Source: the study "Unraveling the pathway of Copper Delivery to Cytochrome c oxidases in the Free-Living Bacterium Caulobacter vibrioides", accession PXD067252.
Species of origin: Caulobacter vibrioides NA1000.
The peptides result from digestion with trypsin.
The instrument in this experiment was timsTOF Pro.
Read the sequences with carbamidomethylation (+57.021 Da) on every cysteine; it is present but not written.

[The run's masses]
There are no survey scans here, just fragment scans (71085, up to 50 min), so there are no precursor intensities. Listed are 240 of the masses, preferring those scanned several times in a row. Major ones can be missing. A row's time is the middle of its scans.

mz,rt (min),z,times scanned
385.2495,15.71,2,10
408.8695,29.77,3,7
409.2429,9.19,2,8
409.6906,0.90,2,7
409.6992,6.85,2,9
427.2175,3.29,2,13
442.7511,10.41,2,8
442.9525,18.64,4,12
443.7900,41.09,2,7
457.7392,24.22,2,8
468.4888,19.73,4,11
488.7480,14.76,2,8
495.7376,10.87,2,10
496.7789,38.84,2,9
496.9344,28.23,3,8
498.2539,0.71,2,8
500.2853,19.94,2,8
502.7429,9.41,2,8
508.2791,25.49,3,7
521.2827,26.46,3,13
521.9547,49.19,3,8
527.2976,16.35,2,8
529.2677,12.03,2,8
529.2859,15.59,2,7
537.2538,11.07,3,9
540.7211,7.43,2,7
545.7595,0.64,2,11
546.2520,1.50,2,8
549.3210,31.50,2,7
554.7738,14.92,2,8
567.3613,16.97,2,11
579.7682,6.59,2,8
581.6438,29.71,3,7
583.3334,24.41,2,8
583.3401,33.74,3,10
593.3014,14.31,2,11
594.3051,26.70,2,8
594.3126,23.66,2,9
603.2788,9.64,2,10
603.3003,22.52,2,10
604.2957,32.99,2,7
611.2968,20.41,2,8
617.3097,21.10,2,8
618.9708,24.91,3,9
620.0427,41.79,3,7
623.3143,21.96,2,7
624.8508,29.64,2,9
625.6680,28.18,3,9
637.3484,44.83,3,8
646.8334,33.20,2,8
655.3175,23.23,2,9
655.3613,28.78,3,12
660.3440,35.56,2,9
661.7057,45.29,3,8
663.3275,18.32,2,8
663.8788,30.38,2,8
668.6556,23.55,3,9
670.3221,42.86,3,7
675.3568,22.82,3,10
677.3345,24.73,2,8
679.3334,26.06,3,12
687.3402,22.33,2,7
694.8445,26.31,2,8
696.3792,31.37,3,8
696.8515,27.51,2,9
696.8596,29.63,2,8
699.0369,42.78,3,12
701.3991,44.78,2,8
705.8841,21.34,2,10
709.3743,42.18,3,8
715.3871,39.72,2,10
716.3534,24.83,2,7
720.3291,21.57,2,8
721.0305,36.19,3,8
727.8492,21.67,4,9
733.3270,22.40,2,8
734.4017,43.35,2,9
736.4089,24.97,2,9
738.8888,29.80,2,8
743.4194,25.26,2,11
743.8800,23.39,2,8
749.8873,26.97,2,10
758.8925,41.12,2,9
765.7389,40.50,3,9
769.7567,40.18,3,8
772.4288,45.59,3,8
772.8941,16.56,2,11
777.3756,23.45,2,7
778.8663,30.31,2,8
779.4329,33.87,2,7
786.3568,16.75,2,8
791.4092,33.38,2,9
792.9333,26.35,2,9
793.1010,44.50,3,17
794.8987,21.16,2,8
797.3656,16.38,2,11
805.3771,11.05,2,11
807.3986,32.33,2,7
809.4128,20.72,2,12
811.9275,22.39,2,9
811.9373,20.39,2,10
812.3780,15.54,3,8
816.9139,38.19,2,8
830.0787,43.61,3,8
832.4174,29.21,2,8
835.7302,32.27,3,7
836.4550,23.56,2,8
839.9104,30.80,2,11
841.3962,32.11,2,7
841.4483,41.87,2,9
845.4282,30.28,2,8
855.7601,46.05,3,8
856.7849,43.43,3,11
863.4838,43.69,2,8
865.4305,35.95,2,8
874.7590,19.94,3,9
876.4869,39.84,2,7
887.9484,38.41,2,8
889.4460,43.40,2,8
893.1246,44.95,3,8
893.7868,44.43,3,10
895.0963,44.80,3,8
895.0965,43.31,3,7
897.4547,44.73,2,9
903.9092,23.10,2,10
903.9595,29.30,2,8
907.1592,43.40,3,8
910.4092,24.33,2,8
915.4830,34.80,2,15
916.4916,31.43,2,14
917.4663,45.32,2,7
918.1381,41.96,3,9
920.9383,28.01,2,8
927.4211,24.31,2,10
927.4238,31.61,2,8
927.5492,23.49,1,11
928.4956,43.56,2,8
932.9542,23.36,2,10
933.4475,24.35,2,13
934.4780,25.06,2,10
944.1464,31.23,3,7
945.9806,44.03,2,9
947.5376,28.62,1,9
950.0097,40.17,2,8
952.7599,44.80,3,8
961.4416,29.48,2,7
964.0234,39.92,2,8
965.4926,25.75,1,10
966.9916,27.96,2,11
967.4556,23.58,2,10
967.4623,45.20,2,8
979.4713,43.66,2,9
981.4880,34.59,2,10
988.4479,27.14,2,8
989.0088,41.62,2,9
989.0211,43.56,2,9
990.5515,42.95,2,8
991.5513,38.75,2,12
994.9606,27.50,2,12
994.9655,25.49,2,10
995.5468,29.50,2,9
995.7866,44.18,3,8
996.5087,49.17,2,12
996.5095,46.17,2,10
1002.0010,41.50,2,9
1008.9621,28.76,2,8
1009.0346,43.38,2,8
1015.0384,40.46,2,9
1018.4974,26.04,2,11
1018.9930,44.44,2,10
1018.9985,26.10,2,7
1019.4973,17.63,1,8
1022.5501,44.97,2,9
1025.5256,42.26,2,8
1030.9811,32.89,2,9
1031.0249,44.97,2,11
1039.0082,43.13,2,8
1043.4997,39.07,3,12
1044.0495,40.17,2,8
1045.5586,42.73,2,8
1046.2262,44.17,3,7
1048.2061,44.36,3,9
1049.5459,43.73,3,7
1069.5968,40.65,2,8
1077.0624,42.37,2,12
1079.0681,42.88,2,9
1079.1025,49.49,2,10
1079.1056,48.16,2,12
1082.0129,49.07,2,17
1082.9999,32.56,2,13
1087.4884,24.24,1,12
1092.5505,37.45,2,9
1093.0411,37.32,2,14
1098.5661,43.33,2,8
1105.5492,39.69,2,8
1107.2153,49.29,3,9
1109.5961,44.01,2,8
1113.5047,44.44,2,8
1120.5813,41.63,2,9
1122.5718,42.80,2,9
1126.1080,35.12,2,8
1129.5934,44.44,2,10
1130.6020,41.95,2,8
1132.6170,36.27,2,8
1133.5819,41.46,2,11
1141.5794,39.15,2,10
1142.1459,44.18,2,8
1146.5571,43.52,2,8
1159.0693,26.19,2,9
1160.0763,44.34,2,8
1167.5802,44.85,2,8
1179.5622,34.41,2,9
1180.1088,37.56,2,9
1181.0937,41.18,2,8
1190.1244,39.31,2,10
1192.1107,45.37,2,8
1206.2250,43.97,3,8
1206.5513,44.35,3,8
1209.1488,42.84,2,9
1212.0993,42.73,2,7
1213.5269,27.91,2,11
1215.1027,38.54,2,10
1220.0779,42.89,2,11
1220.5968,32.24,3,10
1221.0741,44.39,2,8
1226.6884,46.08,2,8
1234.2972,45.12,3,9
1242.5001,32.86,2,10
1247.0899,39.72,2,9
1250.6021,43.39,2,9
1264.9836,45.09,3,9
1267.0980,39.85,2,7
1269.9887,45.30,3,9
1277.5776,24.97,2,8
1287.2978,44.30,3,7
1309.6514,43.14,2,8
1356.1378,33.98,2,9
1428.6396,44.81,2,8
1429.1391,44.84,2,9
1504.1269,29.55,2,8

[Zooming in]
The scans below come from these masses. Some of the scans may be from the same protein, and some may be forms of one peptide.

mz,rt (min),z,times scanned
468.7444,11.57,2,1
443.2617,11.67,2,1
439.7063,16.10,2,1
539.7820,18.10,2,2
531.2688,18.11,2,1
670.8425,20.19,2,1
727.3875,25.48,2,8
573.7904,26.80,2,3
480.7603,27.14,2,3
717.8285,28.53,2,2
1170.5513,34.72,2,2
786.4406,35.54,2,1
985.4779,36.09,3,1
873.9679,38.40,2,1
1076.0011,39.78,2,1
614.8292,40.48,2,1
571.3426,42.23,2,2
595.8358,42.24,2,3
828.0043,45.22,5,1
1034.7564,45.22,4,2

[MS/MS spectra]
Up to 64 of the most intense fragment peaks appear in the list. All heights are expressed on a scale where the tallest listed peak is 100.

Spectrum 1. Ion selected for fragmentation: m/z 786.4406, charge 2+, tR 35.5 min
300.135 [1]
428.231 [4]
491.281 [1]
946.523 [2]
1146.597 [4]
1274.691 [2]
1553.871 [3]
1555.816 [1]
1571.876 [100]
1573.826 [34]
Assignment: LGAEVRPVSSGTGTLK
Confidence: 60%
Next best: none found
From: Tryptophan synthase beta chain (trpB, P12290), if the peptide is right
Ions assigned: 946.523 [y10], 1571.876 [parent]

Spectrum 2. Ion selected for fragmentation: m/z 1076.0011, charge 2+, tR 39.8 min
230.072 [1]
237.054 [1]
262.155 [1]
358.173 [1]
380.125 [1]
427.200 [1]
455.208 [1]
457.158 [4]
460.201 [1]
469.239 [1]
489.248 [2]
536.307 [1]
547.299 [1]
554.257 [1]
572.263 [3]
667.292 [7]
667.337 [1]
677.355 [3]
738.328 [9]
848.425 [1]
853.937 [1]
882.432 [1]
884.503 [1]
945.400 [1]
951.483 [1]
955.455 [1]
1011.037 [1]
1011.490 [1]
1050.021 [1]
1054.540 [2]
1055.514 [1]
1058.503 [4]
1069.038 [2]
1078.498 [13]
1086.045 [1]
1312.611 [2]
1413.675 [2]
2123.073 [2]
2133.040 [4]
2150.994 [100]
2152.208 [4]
Assignment: DPEDPIATGQATFMLDSSAGK
Confidence: 90%
Next best: none found
From: PaaI-family thioesterase (CCNA_03760, A0A0H3CE86)
Ions assigned: 677.355 [y7], 955.455 [y9], 1312.611 [y13], 1413.675 [y14], 457.158 [b4], 667.292 [b6], 738.328 [b7], 2150.994 [parent]

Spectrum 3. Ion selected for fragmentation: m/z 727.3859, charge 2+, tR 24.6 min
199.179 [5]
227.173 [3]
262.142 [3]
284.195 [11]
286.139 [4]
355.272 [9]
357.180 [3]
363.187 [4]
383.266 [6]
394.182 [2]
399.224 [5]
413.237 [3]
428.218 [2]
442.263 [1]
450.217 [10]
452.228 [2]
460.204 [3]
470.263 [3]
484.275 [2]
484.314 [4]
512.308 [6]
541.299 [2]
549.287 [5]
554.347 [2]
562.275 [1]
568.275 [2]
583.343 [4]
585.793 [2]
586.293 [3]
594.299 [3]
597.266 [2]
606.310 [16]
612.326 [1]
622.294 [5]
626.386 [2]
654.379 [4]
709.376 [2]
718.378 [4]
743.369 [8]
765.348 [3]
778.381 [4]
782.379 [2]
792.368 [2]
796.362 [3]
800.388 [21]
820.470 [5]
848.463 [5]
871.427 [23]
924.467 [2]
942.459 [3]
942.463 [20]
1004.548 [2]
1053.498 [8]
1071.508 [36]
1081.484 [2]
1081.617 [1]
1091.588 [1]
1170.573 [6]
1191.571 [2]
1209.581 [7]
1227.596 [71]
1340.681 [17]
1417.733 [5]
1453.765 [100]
Assignment: LIGVEAAGHGVSTDK
Confidence: 99%
Next best: none found
From: Tryptophan synthase beta chain (trpB, P12290)
Ions assigned: 262.142 [y2], 363.187 [y3], 450.217 [y4], 549.287 [y5], 606.310 [y6], 743.369 [y7], 800.388 [y8], 871.427 [y9], 942.463 [y10], 1071.508 [y11], 1170.573 [y12], 585.793 [y12++], 1227.596 [y13], 1340.681 [y14], 227.173 [b2], 284.195 [b3], 383.266 [b4], 512.308 [b5], 583.343 [b6], 654.379 [b7], 848.463 [b9], 1004.548 [b11], 1091.588 [b12], 782.379 [y8-H2O], 1053.498 [y11-H2O], 1209.581 [y13-H2O], 199.179 [a2], 355.272 [a4], 484.314 [a5], 626.386 [a7], 820.470 [a9], 718.378 [parent-H2O++], 1453.765 [parent], 286.139 [GVE internal], 357.180 [GVEA internal], 399.224 [IGVE internal]

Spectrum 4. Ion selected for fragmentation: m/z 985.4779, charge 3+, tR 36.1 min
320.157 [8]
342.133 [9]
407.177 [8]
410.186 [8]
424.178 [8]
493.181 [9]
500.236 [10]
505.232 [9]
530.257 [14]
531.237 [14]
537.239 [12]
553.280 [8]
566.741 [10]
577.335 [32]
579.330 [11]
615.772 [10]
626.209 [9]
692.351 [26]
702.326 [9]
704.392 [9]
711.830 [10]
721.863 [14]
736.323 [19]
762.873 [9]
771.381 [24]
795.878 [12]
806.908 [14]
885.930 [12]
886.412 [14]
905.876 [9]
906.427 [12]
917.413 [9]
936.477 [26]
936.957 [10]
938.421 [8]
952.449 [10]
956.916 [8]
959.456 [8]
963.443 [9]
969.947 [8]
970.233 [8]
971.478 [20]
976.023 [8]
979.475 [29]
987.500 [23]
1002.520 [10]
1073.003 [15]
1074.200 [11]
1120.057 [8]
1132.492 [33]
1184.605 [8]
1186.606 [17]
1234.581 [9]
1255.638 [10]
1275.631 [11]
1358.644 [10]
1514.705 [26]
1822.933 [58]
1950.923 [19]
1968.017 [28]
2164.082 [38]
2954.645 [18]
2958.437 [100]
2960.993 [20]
Assignment: AVAYDRDPEDPIATGQATFMLDSSAGKK
Confidence: 90%
Next best: none found
From: PaaI-family thioesterase (CCNA_03760, A0A0H3CE86)
Ions assigned: 577.335 [y6], 692.351 [y7], 936.477 [y9], 1184.605 [y11], 1255.638 [y12], 771.381 [y15++], 806.908 [y16++], 1822.933 [y18], 2164.082 [y21], 1275.631 [y24++], 1132.492 [b10], 566.741 [b10++], 1514.705 [b14], 885.930 [b17++], 762.873 [y15-NH3++], 500.236 [b9-H2O++], 979.475 [parent-H2O+++]

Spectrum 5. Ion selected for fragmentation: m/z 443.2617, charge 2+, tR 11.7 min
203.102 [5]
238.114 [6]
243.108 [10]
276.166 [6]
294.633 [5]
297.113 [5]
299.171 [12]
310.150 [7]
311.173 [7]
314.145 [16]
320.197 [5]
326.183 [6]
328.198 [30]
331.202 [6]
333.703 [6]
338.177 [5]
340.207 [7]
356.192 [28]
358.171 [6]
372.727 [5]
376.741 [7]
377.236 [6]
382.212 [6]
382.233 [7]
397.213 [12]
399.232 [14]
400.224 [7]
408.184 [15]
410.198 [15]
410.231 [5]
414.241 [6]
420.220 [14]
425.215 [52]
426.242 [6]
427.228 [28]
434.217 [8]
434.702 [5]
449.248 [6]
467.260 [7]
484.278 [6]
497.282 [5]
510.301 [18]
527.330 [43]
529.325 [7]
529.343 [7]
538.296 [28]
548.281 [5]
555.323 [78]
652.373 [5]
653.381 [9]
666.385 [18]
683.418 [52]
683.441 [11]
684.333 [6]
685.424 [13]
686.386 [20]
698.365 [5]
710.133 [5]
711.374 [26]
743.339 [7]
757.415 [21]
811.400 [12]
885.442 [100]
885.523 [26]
Assignment: KAGANLKPS
Confidence: 98%
Next best: none found
From: PaaI-family thioesterase (CCNA_03760, A0A0H3CE86)
Ions assigned: 203.102 [y2], 331.202 [y3], 686.386 [y7], 757.415 [y8], 328.198 [b4], 555.323 [b6], 683.418 [b7], 311.173 [b4-NH3], 425.215 [b5-NH3], 538.296 [b6-NH3], 666.385 [b7-NH3], 333.703 [b7-NH3++], 527.330 [a6], 243.108 [GAN internal], 299.171 [ANL internal], 314.145 [AGAN internal], 356.192 [GANL internal]

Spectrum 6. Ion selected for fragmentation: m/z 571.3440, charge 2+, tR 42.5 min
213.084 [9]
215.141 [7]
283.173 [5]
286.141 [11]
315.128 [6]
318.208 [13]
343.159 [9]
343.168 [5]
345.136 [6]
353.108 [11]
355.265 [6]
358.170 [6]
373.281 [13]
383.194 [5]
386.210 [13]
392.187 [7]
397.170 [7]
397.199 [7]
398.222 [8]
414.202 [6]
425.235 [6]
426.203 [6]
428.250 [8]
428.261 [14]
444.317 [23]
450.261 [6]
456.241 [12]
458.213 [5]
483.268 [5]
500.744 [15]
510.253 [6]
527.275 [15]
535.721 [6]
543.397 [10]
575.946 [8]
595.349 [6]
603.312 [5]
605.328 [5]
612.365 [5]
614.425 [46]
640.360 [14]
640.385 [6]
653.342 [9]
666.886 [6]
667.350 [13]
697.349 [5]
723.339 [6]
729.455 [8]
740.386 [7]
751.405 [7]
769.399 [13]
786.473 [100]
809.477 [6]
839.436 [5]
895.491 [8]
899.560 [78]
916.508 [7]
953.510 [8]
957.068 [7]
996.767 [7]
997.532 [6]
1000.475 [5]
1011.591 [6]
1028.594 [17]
Assignment: LEIGDAVALLK
Confidence: 99%
Next best: none found
From: PaaI-family thioesterase (CCNA_03760, A0A0H3CE86)
Ions assigned: 373.281 [y3], 444.317 [y4], 543.397 [y5], 614.425 [y6], 729.455 [y7], 786.473 [y8], 899.560 [y9], 1028.594 [y10], 769.399 [b8], 1011.591 [y10-NH3], 510.253 [b5-H2O], 751.405 [b8-H2O], 215.141 [a2], 286.141 [IGD internal], 343.159 [GDAV internal]

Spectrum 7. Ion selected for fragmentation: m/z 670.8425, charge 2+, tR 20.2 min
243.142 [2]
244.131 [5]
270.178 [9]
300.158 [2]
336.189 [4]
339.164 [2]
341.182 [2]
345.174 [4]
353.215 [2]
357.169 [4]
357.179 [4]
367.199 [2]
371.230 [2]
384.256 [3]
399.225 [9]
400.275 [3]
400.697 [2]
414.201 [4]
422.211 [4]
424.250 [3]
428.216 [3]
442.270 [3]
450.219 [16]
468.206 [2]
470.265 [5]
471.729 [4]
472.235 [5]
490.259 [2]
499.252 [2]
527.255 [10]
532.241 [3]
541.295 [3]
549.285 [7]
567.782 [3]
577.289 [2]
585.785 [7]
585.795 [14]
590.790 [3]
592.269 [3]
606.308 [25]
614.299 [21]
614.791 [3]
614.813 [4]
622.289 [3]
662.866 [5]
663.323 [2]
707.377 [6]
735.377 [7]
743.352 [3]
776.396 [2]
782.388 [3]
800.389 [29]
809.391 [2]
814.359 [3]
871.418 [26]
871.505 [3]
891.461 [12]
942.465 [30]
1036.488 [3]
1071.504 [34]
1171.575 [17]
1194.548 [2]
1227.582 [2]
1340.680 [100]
Relative to scan 3, this peptide measures about 113.09 Da lighter. The peaks in common include that scan's y5, y6, y8, y9, y10, y11, y12++ and y13. Shifted by that mass: that scan's b4 to 270.178 (b3 here), b5 to 399.225 (b4 here), b6 to 470.265 (b5 here), b7 to 541.295 (b6 here), b9 to 735.377 (b8 here).
Assignment: IGVEAAGHGVSTDK
Confidence: 99%
Next best: none found
From: Tryptophan synthase beta chain (trpB, P12290)
Ions assigned: 450.219 [y4], 549.285 [y5], 606.308 [y6], 800.389 [y8], 400.697 [y8++], 871.418 [y9], 942.465 [y10], 471.729 [y10++], 1071.504 [y11], 585.795 [y12++], 1227.582 [y13], 614.299 [y13++], 270.178 [b3], 399.225 [b4], 470.265 [b5], 541.295 [b6], 735.377 [b8], 891.461 [b10], 244.131 [y2-H2O], 345.174 [y3-H2O], 782.388 [y8-H2O], 527.255 [y11-H2O++], 577.289 [y12-NH3++], 371.230 [a4], 707.377 [a8], 1340.680 [parent], 357.179 [GVEA internal]

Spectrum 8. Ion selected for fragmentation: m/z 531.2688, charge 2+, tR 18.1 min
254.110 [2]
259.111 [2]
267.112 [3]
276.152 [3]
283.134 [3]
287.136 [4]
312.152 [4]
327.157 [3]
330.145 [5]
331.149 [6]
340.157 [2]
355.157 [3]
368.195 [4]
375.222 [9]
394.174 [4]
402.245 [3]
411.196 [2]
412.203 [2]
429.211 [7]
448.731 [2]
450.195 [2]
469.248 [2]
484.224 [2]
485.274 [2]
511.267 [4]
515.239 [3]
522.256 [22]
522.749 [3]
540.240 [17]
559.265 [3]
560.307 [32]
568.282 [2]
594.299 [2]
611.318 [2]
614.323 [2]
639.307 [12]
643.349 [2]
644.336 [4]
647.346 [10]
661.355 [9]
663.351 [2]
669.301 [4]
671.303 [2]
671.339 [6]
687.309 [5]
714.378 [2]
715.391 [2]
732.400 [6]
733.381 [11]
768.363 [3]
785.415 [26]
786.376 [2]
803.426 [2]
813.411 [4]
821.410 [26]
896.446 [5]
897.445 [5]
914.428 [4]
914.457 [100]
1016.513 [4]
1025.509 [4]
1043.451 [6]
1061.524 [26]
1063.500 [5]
Assignment: FQ[-17.0265]AATGQVEK
Confidence: 75%
Next best: none found
From: Large ribosomal subunit protein uL29 (rpmC, B8H4E2), if the peptide is right
Ions assigned: 276.152 [y2], 375.222 [y3], 560.307 [y5], 661.355 [y6], 732.400 [y7], 803.426 [y8], 914.457 [y9], 259.111 [b2], 330.145 [b3], 687.309 [b7], 786.376 [b8], 485.274 [y4-H2O], 643.349 [y6-H2O], 644.336 [y6-NH3], 714.378 [y7-H2O], 785.415 [y8-H2O], 896.446 [y9-H2O], 897.445 [y9-NH3], 448.731 [y9-H2O++], 484.224 [b5-H2O], 669.301 [b7-H2O], 768.363 [b8-H2O], 522.256 [parent-H2O++], 522.749 [parent-NH3++], 1061.524 [parent], 287.136 [TGQ internal]

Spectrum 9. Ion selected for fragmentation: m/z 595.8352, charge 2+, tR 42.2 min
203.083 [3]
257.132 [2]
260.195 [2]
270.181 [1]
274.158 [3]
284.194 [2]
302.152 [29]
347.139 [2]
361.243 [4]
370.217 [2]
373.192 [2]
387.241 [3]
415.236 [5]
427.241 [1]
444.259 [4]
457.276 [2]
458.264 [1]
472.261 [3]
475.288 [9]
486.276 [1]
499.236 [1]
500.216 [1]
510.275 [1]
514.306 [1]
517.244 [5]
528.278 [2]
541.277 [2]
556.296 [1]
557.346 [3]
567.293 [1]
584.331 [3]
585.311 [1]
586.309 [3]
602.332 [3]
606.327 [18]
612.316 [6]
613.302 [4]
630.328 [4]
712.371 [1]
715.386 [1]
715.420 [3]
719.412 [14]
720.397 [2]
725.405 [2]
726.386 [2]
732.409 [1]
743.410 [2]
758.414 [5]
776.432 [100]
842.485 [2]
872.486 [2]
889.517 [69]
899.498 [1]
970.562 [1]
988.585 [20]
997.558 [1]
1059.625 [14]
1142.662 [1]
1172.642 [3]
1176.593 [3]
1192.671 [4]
Assignment: MAVLGLMNTLK
Confidence: 99%
Next best: none found
From: Short-chain alcohol dehydrogenase (CCNA_02178, A0A0H3C9R0)
Ions assigned: 260.195 [y2], 361.243 [y3], 475.288 [y4], 606.327 [y5], 719.412 [y6], 776.432 [y7], 889.517 [y8], 988.585 [y9], 1059.625 [y10], 203.083 [b2], 302.152 [b3], 415.236 [b4], 472.261 [b5], 457.276 [y4-H2O], 458.264 [y4-NH3], 758.414 [y7-H2O], 872.486 [y8-NH3], 274.158 [a3], 387.241 [a4], 270.181 [VLG internal], 284.194 [AVL internal], 347.139 [MNT internal]

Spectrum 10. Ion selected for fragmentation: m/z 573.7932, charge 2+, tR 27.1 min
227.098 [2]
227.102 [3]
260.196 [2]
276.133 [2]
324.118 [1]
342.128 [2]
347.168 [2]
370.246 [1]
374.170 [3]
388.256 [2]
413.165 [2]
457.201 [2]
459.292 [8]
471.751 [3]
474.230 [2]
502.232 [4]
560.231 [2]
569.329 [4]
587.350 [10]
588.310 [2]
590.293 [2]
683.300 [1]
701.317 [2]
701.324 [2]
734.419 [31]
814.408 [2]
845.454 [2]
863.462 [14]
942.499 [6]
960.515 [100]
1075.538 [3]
Assignment: ADPEFQAQLK
Confidence: 99%
Next best: none found
From: Tryptophan synthase beta chain (trpB, P12290)
Ions assigned: 260.196 [y2], 388.256 [y3], 459.292 [y4], 587.350 [y5], 734.419 [y6], 863.462 [y7], 960.515 [y8], 1075.538 [y9], 413.165 [b4], 560.231 [b5], 370.246 [y3-H2O], 845.454 [y7-H2O], 942.499 [y8-H2O], 471.751 [y8-H2O++], 227.102 [PE internal], 276.133 [FQ internal], 324.118 [DPE-H2O internal], 342.128 [DPE internal], 347.168 [FQA internal], 374.170 [PEF internal], 502.232 [PEFQ internal], 701.324 [PEFQAQ internal]

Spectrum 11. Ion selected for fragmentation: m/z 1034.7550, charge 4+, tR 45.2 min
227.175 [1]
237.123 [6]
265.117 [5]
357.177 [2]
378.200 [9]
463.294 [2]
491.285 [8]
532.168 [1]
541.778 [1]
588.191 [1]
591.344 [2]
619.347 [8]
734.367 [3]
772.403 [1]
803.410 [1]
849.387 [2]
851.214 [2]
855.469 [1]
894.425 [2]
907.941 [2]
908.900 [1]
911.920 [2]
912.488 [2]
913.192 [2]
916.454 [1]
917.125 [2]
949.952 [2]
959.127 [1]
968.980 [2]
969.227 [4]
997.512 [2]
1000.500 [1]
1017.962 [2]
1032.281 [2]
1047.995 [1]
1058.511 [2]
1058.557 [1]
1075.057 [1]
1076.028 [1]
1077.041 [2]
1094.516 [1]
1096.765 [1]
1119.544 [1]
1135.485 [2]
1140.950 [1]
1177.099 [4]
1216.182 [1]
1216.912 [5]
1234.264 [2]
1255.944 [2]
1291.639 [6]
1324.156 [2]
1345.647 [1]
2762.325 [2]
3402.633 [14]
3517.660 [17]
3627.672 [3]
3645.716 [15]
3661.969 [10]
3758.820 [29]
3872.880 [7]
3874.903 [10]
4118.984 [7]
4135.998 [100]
Assignment: TYLLQDDDGQIIDAHSISAGLDYPGIGPEHSFLHDIGR
Confidence: 60%
Next best: none found
From: Tryptophan synthase beta chain (trpB, P12290), if the peptide is right
Ions assigned: 1076.028 [y20++], 1119.544 [y21++], 3402.633 [y32], 3517.660 [y33], 3645.716 [y34], 3758.820 [y35], 1345.647 [y37+++], 265.117 [b2], 378.200 [b3], 491.285 [b4], 619.347 [b5], 734.367 [b6], 849.387 [b7], 949.952 [b17++], 3627.672 [y34-H2O], 237.123 [a2], 591.344 [a5], 4135.998 [parent], 357.177 [LQD internal]

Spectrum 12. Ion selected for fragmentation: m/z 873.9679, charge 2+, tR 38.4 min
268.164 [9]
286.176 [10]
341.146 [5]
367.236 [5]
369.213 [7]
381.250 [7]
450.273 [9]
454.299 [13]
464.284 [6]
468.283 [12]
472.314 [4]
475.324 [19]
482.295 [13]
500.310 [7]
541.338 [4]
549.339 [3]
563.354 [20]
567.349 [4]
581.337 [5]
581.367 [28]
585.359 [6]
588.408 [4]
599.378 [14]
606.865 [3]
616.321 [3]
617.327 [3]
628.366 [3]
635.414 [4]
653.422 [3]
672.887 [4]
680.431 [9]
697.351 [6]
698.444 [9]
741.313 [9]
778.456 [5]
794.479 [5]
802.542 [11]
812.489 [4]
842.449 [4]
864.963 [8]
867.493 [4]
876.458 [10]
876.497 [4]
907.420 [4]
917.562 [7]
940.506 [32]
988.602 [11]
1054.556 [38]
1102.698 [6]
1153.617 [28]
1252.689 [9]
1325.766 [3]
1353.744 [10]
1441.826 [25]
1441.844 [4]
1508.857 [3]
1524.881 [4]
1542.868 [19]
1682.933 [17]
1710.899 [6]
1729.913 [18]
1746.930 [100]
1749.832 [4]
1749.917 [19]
Assignment: GM[+15.9949]TPDQLADTLISLKK
Confidence: 99%
Next best: none found
From: Large ribosomal subunit protein uL29 (rpmC, B8H4E2)
Ions assigned: 475.324 [y4], 588.408 [y5], 802.542 [y7], 917.562 [y8], 988.602 [y9], 672.887 [y12++], 1441.826 [y13], 1542.868 [y14], 606.865 [y11-NH3++], 1524.881 [y14-H2O], 741.313 [b7-H2O], 864.963 [parent-H2O++], 1746.930 [parent]

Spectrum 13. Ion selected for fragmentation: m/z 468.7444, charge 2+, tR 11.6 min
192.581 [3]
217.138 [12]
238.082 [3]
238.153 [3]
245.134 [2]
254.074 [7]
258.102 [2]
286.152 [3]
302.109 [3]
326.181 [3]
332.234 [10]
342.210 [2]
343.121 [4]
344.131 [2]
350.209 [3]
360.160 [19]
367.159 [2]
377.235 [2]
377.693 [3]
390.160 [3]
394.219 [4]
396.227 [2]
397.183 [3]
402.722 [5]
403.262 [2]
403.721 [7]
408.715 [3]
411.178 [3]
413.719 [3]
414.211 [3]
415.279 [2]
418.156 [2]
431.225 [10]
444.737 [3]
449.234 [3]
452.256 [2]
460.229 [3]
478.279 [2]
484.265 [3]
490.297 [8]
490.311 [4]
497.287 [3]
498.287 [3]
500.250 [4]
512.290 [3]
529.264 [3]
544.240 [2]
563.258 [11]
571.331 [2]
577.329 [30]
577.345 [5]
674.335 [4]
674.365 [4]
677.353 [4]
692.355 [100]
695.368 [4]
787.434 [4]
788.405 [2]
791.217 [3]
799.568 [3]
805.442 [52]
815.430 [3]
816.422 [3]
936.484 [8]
Assignment: MLDSSAGKK
Confidence: 99%
Next best: none found
From: PaaI-family thioesterase (CCNA_03760, A0A0H3CE86)
Ions assigned: 332.234 [y3], 403.262 [y4], 490.297 [y5], 577.329 [y6], 692.355 [y7], 805.442 [y8], 245.134 [b2], 360.160 [b3], 674.335 [y7-H2O], 787.434 [y8-H2O], 788.405 [y8-NH3], 394.219 [y8-H2O++], 217.138 [a2], 460.229 [parent-NH3++], 936.484 [parent]

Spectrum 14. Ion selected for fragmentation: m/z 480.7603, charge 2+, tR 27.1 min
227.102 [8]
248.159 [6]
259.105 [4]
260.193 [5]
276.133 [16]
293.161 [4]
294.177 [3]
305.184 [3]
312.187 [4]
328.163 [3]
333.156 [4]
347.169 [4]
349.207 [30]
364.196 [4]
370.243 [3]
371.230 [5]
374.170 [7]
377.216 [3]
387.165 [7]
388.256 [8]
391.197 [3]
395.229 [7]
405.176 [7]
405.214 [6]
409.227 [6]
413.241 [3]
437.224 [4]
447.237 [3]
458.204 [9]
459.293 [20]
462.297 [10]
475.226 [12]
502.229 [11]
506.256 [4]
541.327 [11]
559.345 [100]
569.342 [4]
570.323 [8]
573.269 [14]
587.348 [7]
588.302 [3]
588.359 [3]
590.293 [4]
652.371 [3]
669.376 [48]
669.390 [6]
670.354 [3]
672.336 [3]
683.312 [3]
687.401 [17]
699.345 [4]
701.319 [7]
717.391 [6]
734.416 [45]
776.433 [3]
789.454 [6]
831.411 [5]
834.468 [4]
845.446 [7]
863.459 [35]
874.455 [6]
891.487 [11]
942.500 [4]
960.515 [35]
Relative to scan 10, this peptide measures about 186.07 Da lighter. Recurring here: scan 10's y2, y3, y4, y5, y6 and y7. Shifted by that mass: scan 10's b4 to 227.102 (b2 here), b5 to 374.170 (b3 here).
Assignment: PEFQAQLK
Confidence: 99%
Next best: none found
From: Tryptophan synthase beta chain (trpB, P12290)
Ions assigned: 260.193 [y2], 388.256 [y3], 459.293 [y4], 587.348 [y5], 294.177 [y5++], 734.416 [y6], 863.459 [y7], 227.102 [b2], 374.170 [b3], 502.229 [b4], 573.269 [b5], 701.319 [b6], 370.243 [y3-H2O], 371.230 [y3-NH3], 570.323 [y5-NH3], 717.391 [y6-NH3], 845.446 [y7-H2O], 683.312 [b6-H2O], 960.515 [parent], 328.163 [QAQ internal], 347.169 [FQA internal], 387.165 [EFQ-H2O internal], 405.176 [EFQ internal], 475.226 [FQAQ internal]

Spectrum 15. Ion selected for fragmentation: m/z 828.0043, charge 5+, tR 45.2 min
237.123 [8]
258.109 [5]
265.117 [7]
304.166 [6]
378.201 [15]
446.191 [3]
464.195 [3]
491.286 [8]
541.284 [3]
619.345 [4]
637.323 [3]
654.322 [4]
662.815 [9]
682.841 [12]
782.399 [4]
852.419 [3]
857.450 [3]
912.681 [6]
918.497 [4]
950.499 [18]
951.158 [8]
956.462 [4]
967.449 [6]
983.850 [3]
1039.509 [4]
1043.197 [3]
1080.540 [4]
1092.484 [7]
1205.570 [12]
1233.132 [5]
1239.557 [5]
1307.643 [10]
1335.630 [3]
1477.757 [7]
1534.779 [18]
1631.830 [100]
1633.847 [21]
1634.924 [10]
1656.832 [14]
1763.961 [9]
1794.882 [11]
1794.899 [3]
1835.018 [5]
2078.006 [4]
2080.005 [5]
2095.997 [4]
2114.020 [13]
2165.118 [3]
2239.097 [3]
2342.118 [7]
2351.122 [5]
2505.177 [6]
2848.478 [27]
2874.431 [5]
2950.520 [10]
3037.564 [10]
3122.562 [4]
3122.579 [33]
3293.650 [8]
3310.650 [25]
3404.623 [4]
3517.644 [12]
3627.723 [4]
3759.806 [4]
Assignment: TYLLQDDDGQIIDAHSISAGLDYPGIGPEHSFLHDIGR
Confidence: 90%
Next best: none found
From: Tryptophan synthase beta chain (trpB, P12290)
Ions assigned: 857.450 [y7], 541.284 [y9++], 1307.643 [y11], 654.322 [y11++], 682.841 [y12++], 1477.757 [y13], 1534.779 [y14], 1631.830 [y15], 1794.899 [y16], 637.323 [y17+++], 2080.005 [y19], 2874.431 [y27], 3517.644 [y33], 265.117 [b2], 378.201 [b3], 491.286 [b4], 619.345 [b5], 2114.020 [b20], 2342.118 [b22], 2505.177 [b23], 3627.723 [y34-H2O], 2095.997 [b20-H2O], 237.123 [a2]
Probably co-isolated: STSSTPSAKPMAEMAAEFGLKPAEYDVVLKR/4 at m/z 828.67, with 464.195 [b5], 1634.924 [y14], 1763.961 [y15], 1835.018 [y16], 2848.478 [y26]

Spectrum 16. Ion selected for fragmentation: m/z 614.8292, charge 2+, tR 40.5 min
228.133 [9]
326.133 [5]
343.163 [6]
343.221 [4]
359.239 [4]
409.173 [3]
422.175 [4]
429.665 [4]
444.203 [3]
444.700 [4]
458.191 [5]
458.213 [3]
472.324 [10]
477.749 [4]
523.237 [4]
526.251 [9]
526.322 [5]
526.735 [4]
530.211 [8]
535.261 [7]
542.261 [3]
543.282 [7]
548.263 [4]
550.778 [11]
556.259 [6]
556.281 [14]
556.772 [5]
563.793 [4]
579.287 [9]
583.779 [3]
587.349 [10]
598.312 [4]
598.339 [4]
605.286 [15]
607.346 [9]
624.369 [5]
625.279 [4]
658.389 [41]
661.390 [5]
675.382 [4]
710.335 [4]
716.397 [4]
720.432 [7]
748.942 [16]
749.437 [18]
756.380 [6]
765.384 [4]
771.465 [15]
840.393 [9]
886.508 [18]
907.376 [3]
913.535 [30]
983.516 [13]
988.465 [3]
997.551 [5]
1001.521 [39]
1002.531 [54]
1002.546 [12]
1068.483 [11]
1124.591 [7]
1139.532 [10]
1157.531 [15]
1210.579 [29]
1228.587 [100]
Assignment: NIDDLADIALR
Confidence: 99%
Next best: none found
From: L-lactate dehydrogenase (lldD, B8H3Q5)
Ions assigned: 359.239 [y3], 472.324 [y4], 587.349 [y5], 658.389 [y6], 771.465 [y7], 886.508 [y8], 1001.521 [y9], 228.133 [b2], 343.163 [b3], 458.191 [b4], 983.516 [y9-H2O], 326.133 [b3-NH3], 625.279 [b6-NH3]

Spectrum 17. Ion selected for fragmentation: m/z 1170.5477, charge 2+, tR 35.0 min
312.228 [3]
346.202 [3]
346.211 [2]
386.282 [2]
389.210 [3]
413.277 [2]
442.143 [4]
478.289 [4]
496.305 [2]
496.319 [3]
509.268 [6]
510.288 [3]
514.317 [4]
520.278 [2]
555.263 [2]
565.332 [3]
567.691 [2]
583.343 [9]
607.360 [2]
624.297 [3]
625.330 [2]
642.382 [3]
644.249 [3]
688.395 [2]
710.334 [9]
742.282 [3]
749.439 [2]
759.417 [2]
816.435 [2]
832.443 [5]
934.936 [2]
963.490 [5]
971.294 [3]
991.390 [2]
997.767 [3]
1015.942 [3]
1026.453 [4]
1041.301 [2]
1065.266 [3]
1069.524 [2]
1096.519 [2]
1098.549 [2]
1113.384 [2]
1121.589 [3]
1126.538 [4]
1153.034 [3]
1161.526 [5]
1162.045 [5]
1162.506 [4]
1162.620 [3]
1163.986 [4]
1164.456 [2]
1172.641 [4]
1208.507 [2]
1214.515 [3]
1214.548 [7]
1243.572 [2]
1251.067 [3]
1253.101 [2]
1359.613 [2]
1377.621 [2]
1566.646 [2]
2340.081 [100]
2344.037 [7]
Assignment: IVVTTSSSGMYGNFGQSN[+0.9840]YGAAK
Confidence: 80%
Next best: none found
From: Short-chain alcohol dehydrogenase (CCNA_02178, A0A0H3C9R0), if the peptide is right
Ions assigned: 346.211 [y4], 509.268 [y5], 624.297 [y6], 1214.548 [y12], 1377.621 [y13], 312.228 [b3], 413.277 [b4], 514.317 [b5], 688.395 [b7], 832.443 [b9], 963.490 [b10], 1126.538 [b11], 1026.453 [y10-NH3], 1359.613 [y13-H2O], 496.319 [b5-H2O], 583.343 [b6-H2O], 1098.549 [a11], 1161.526 [parent-H2O++], 1162.045 [parent-NH3++], 2340.081 [parent]

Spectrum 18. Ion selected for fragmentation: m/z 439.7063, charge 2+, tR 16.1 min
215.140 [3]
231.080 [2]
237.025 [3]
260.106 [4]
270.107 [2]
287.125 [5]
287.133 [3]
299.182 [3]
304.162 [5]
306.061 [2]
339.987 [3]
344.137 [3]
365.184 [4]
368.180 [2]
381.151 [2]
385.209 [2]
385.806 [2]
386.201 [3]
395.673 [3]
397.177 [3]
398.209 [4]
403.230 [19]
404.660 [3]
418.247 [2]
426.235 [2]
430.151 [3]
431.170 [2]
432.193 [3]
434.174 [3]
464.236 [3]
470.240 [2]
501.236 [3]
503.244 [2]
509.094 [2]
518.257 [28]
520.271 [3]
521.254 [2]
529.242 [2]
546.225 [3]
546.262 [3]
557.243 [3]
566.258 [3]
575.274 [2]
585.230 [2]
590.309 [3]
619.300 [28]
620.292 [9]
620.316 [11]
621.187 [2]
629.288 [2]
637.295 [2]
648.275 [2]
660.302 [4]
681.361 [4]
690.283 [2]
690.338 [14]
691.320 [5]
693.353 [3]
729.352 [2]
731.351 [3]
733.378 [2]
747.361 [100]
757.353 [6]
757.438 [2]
Assignment: MGATDVER
Confidence: 99%
Next best: none found
From: Tryptophan synthase beta chain (trpB, P12290)
Ions assigned: 304.162 [y2], 403.230 [y3], 518.257 [y4], 619.300 [y5], 690.338 [y6], 747.361 [y7], 260.106 [b3], 287.133 [y2-NH3], 386.201 [y3-NH3], 501.236 [y4-NH3], 729.352 [y7-H2O], 365.184 [y7-H2O++], 557.243 [b6-H2O]

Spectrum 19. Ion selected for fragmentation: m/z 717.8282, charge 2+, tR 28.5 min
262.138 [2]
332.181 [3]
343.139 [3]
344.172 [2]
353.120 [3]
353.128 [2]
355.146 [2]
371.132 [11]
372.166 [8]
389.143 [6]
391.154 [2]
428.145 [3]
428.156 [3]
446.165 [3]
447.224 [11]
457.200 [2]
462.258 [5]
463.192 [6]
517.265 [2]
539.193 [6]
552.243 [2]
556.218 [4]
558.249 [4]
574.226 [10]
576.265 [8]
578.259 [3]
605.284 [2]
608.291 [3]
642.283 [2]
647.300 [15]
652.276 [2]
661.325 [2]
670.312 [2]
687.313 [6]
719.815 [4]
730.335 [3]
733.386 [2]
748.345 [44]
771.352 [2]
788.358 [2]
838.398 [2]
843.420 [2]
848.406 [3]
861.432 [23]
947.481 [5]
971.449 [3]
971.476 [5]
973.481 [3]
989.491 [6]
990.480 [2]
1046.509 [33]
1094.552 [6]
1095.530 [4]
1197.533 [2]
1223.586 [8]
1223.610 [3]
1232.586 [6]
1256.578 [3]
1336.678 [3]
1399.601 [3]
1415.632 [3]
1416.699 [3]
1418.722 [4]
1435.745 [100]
Assignment: DSWGQITAEDGQK
Confidence: 99%
Next best: none found
From: Short-chain alcohol dehydrogenase (CCNA_02178, A0A0H3C9R0)
Ions assigned: 447.224 [y4], 576.265 [y5], 647.300 [y6], 748.345 [y7], 861.432 [y8], 989.491 [y9], 1046.509 [y10], 1232.586 [y11], 389.143 [b3], 446.165 [b4], 574.226 [b5], 687.313 [b6], 788.358 [b7], 558.249 [y5-H2O], 730.335 [y7-H2O], 843.420 [y8-H2O], 971.476 [y9-H2O], 608.291 [y11-NH3++], 371.132 [b3-H2O], 428.156 [b4-H2O], 556.218 [b5-H2O], 372.166 [WGQ internal]

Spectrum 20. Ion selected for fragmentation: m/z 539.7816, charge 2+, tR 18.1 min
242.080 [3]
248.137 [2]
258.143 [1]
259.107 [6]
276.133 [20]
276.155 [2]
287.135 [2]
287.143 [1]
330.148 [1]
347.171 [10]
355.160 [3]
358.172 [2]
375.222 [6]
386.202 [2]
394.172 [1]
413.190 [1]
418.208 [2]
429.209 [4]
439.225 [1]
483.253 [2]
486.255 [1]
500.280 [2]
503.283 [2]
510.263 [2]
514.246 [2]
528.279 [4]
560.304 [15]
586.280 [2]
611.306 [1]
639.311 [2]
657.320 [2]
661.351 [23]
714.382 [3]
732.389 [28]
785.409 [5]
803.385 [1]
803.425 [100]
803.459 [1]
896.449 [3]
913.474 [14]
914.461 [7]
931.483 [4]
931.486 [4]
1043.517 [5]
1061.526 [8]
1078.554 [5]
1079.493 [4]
Assignment: FQAATGQVEK
Confidence: 99%
Next best: none found
From: Large ribosomal subunit protein uL29 (rpmC, B8H4E2)
Ions assigned: 276.155 [y2], 375.222 [y3], 503.283 [y4], 560.304 [y5], 661.351 [y6], 732.389 [y7], 803.425 [y8], 931.483 [y9], 276.133 [b2], 347.171 [b3], 418.208 [b4], 258.143 [y2-H2O], 486.255 [y4-NH3], 714.382 [y7-H2O], 913.474 [y9-H2O], 914.461 [y9-NH3], 259.107 [b2-NH3], 330.148 [b3-NH3], 248.137 [a2], 1078.554 [parent], 287.135 [TGQ internal], 358.172 [ATGQ internal], 386.202 [TGQV internal]

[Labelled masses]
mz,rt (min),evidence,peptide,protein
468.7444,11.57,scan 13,MLDSSAGKK,PaaI-family thioesterase (A0A0H3CE86)
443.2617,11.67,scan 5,KAGANLKPS,PaaI-family thioesterase (A0A0H3CE86)
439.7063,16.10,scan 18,MGATDVER,trpB
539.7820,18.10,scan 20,FQAATGQVEK,rpmC
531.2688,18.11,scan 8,FQ[-17.0265]AATGQVEK (uncertain),"rpmC, if the peptide is right"
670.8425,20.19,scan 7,IGVEAAGHGVSTDK,trpB
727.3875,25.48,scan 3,LIGVEAAGHGVSTDK,trpB
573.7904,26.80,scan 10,ADPEFQAQLK,trpB
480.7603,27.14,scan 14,PEFQAQLK,trpB
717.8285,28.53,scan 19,DSWGQITAEDGQK,Short-chain alcohol dehydrogenase (A0A0H3C9R0)
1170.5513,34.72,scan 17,IVVTTSSSGMYGNFGQSN[+0.9840]YGAAK (uncertain),"Short-chain alcohol dehydrogenase (A0A0H3C9R0), if the peptide is right"
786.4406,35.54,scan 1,LGAEVRPVSSGTGTLK (uncertain),"trpB, if the peptide is right"
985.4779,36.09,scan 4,AVAYDRDPEDPIATGQATFMLDSSAGKK,PaaI-family thioesterase (A0A0H3CE86)
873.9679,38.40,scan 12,GM[+15.9949]TPDQLADTLISLKK,rpmC
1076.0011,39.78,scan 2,DPEDPIATGQATFMLDSSAGK,PaaI-family thioesterase (A0A0H3CE86)
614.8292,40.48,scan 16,NIDDLADIALR,lldD
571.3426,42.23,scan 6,LEIGDAVALLK,PaaI-family thioesterase (A0A0H3CE86)
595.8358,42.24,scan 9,MAVLGLMNTLK,Short-chain alcohol dehydrogenase (A0A0H3C9R0)
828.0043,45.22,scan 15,TYLLQDDDGQIIDAHSISAGLDYPGIGPEHSFLHDIGR,trpB
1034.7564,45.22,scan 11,TYLLQDDDGQIIDAHSISAGLDYPGIGPEHSFLHDIGR (uncertain),"trpB, if the peptide is right"

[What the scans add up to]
- Scans 2, 4, 5, 6 and 13: 5 peptides of PaaI-family thioesterase (CCNA_03760, A0A0H3CE86). These scans cover residues 29-39 and 119-154 of its 166 residues.
- Scans 3, 7, 10, 14, 15 and 18: 6 peptides of Tryptophan synthase beta chain (trpB, P12290). These scans cover residues 48-57, 146-153, 264-278 and 296-333 of its 406 residues. Scans 1 and 11 may belong here too.
- Scans 9 and 19: 2 peptides of Short-chain alcohol dehydrogenase (CCNA_02178, A0A0H3C9R0). These scans cover residues 171-181 and 270-282 of its 301 residues. Scan 17 may belong here too.
- Scans 12 and 20: 2 peptides of Large ribosomal subunit protein uL29 (rpmC, B8H4E2). These scans cover residues 8-23 and 30-39 of its 63 residues. Scan 8 may belong here too.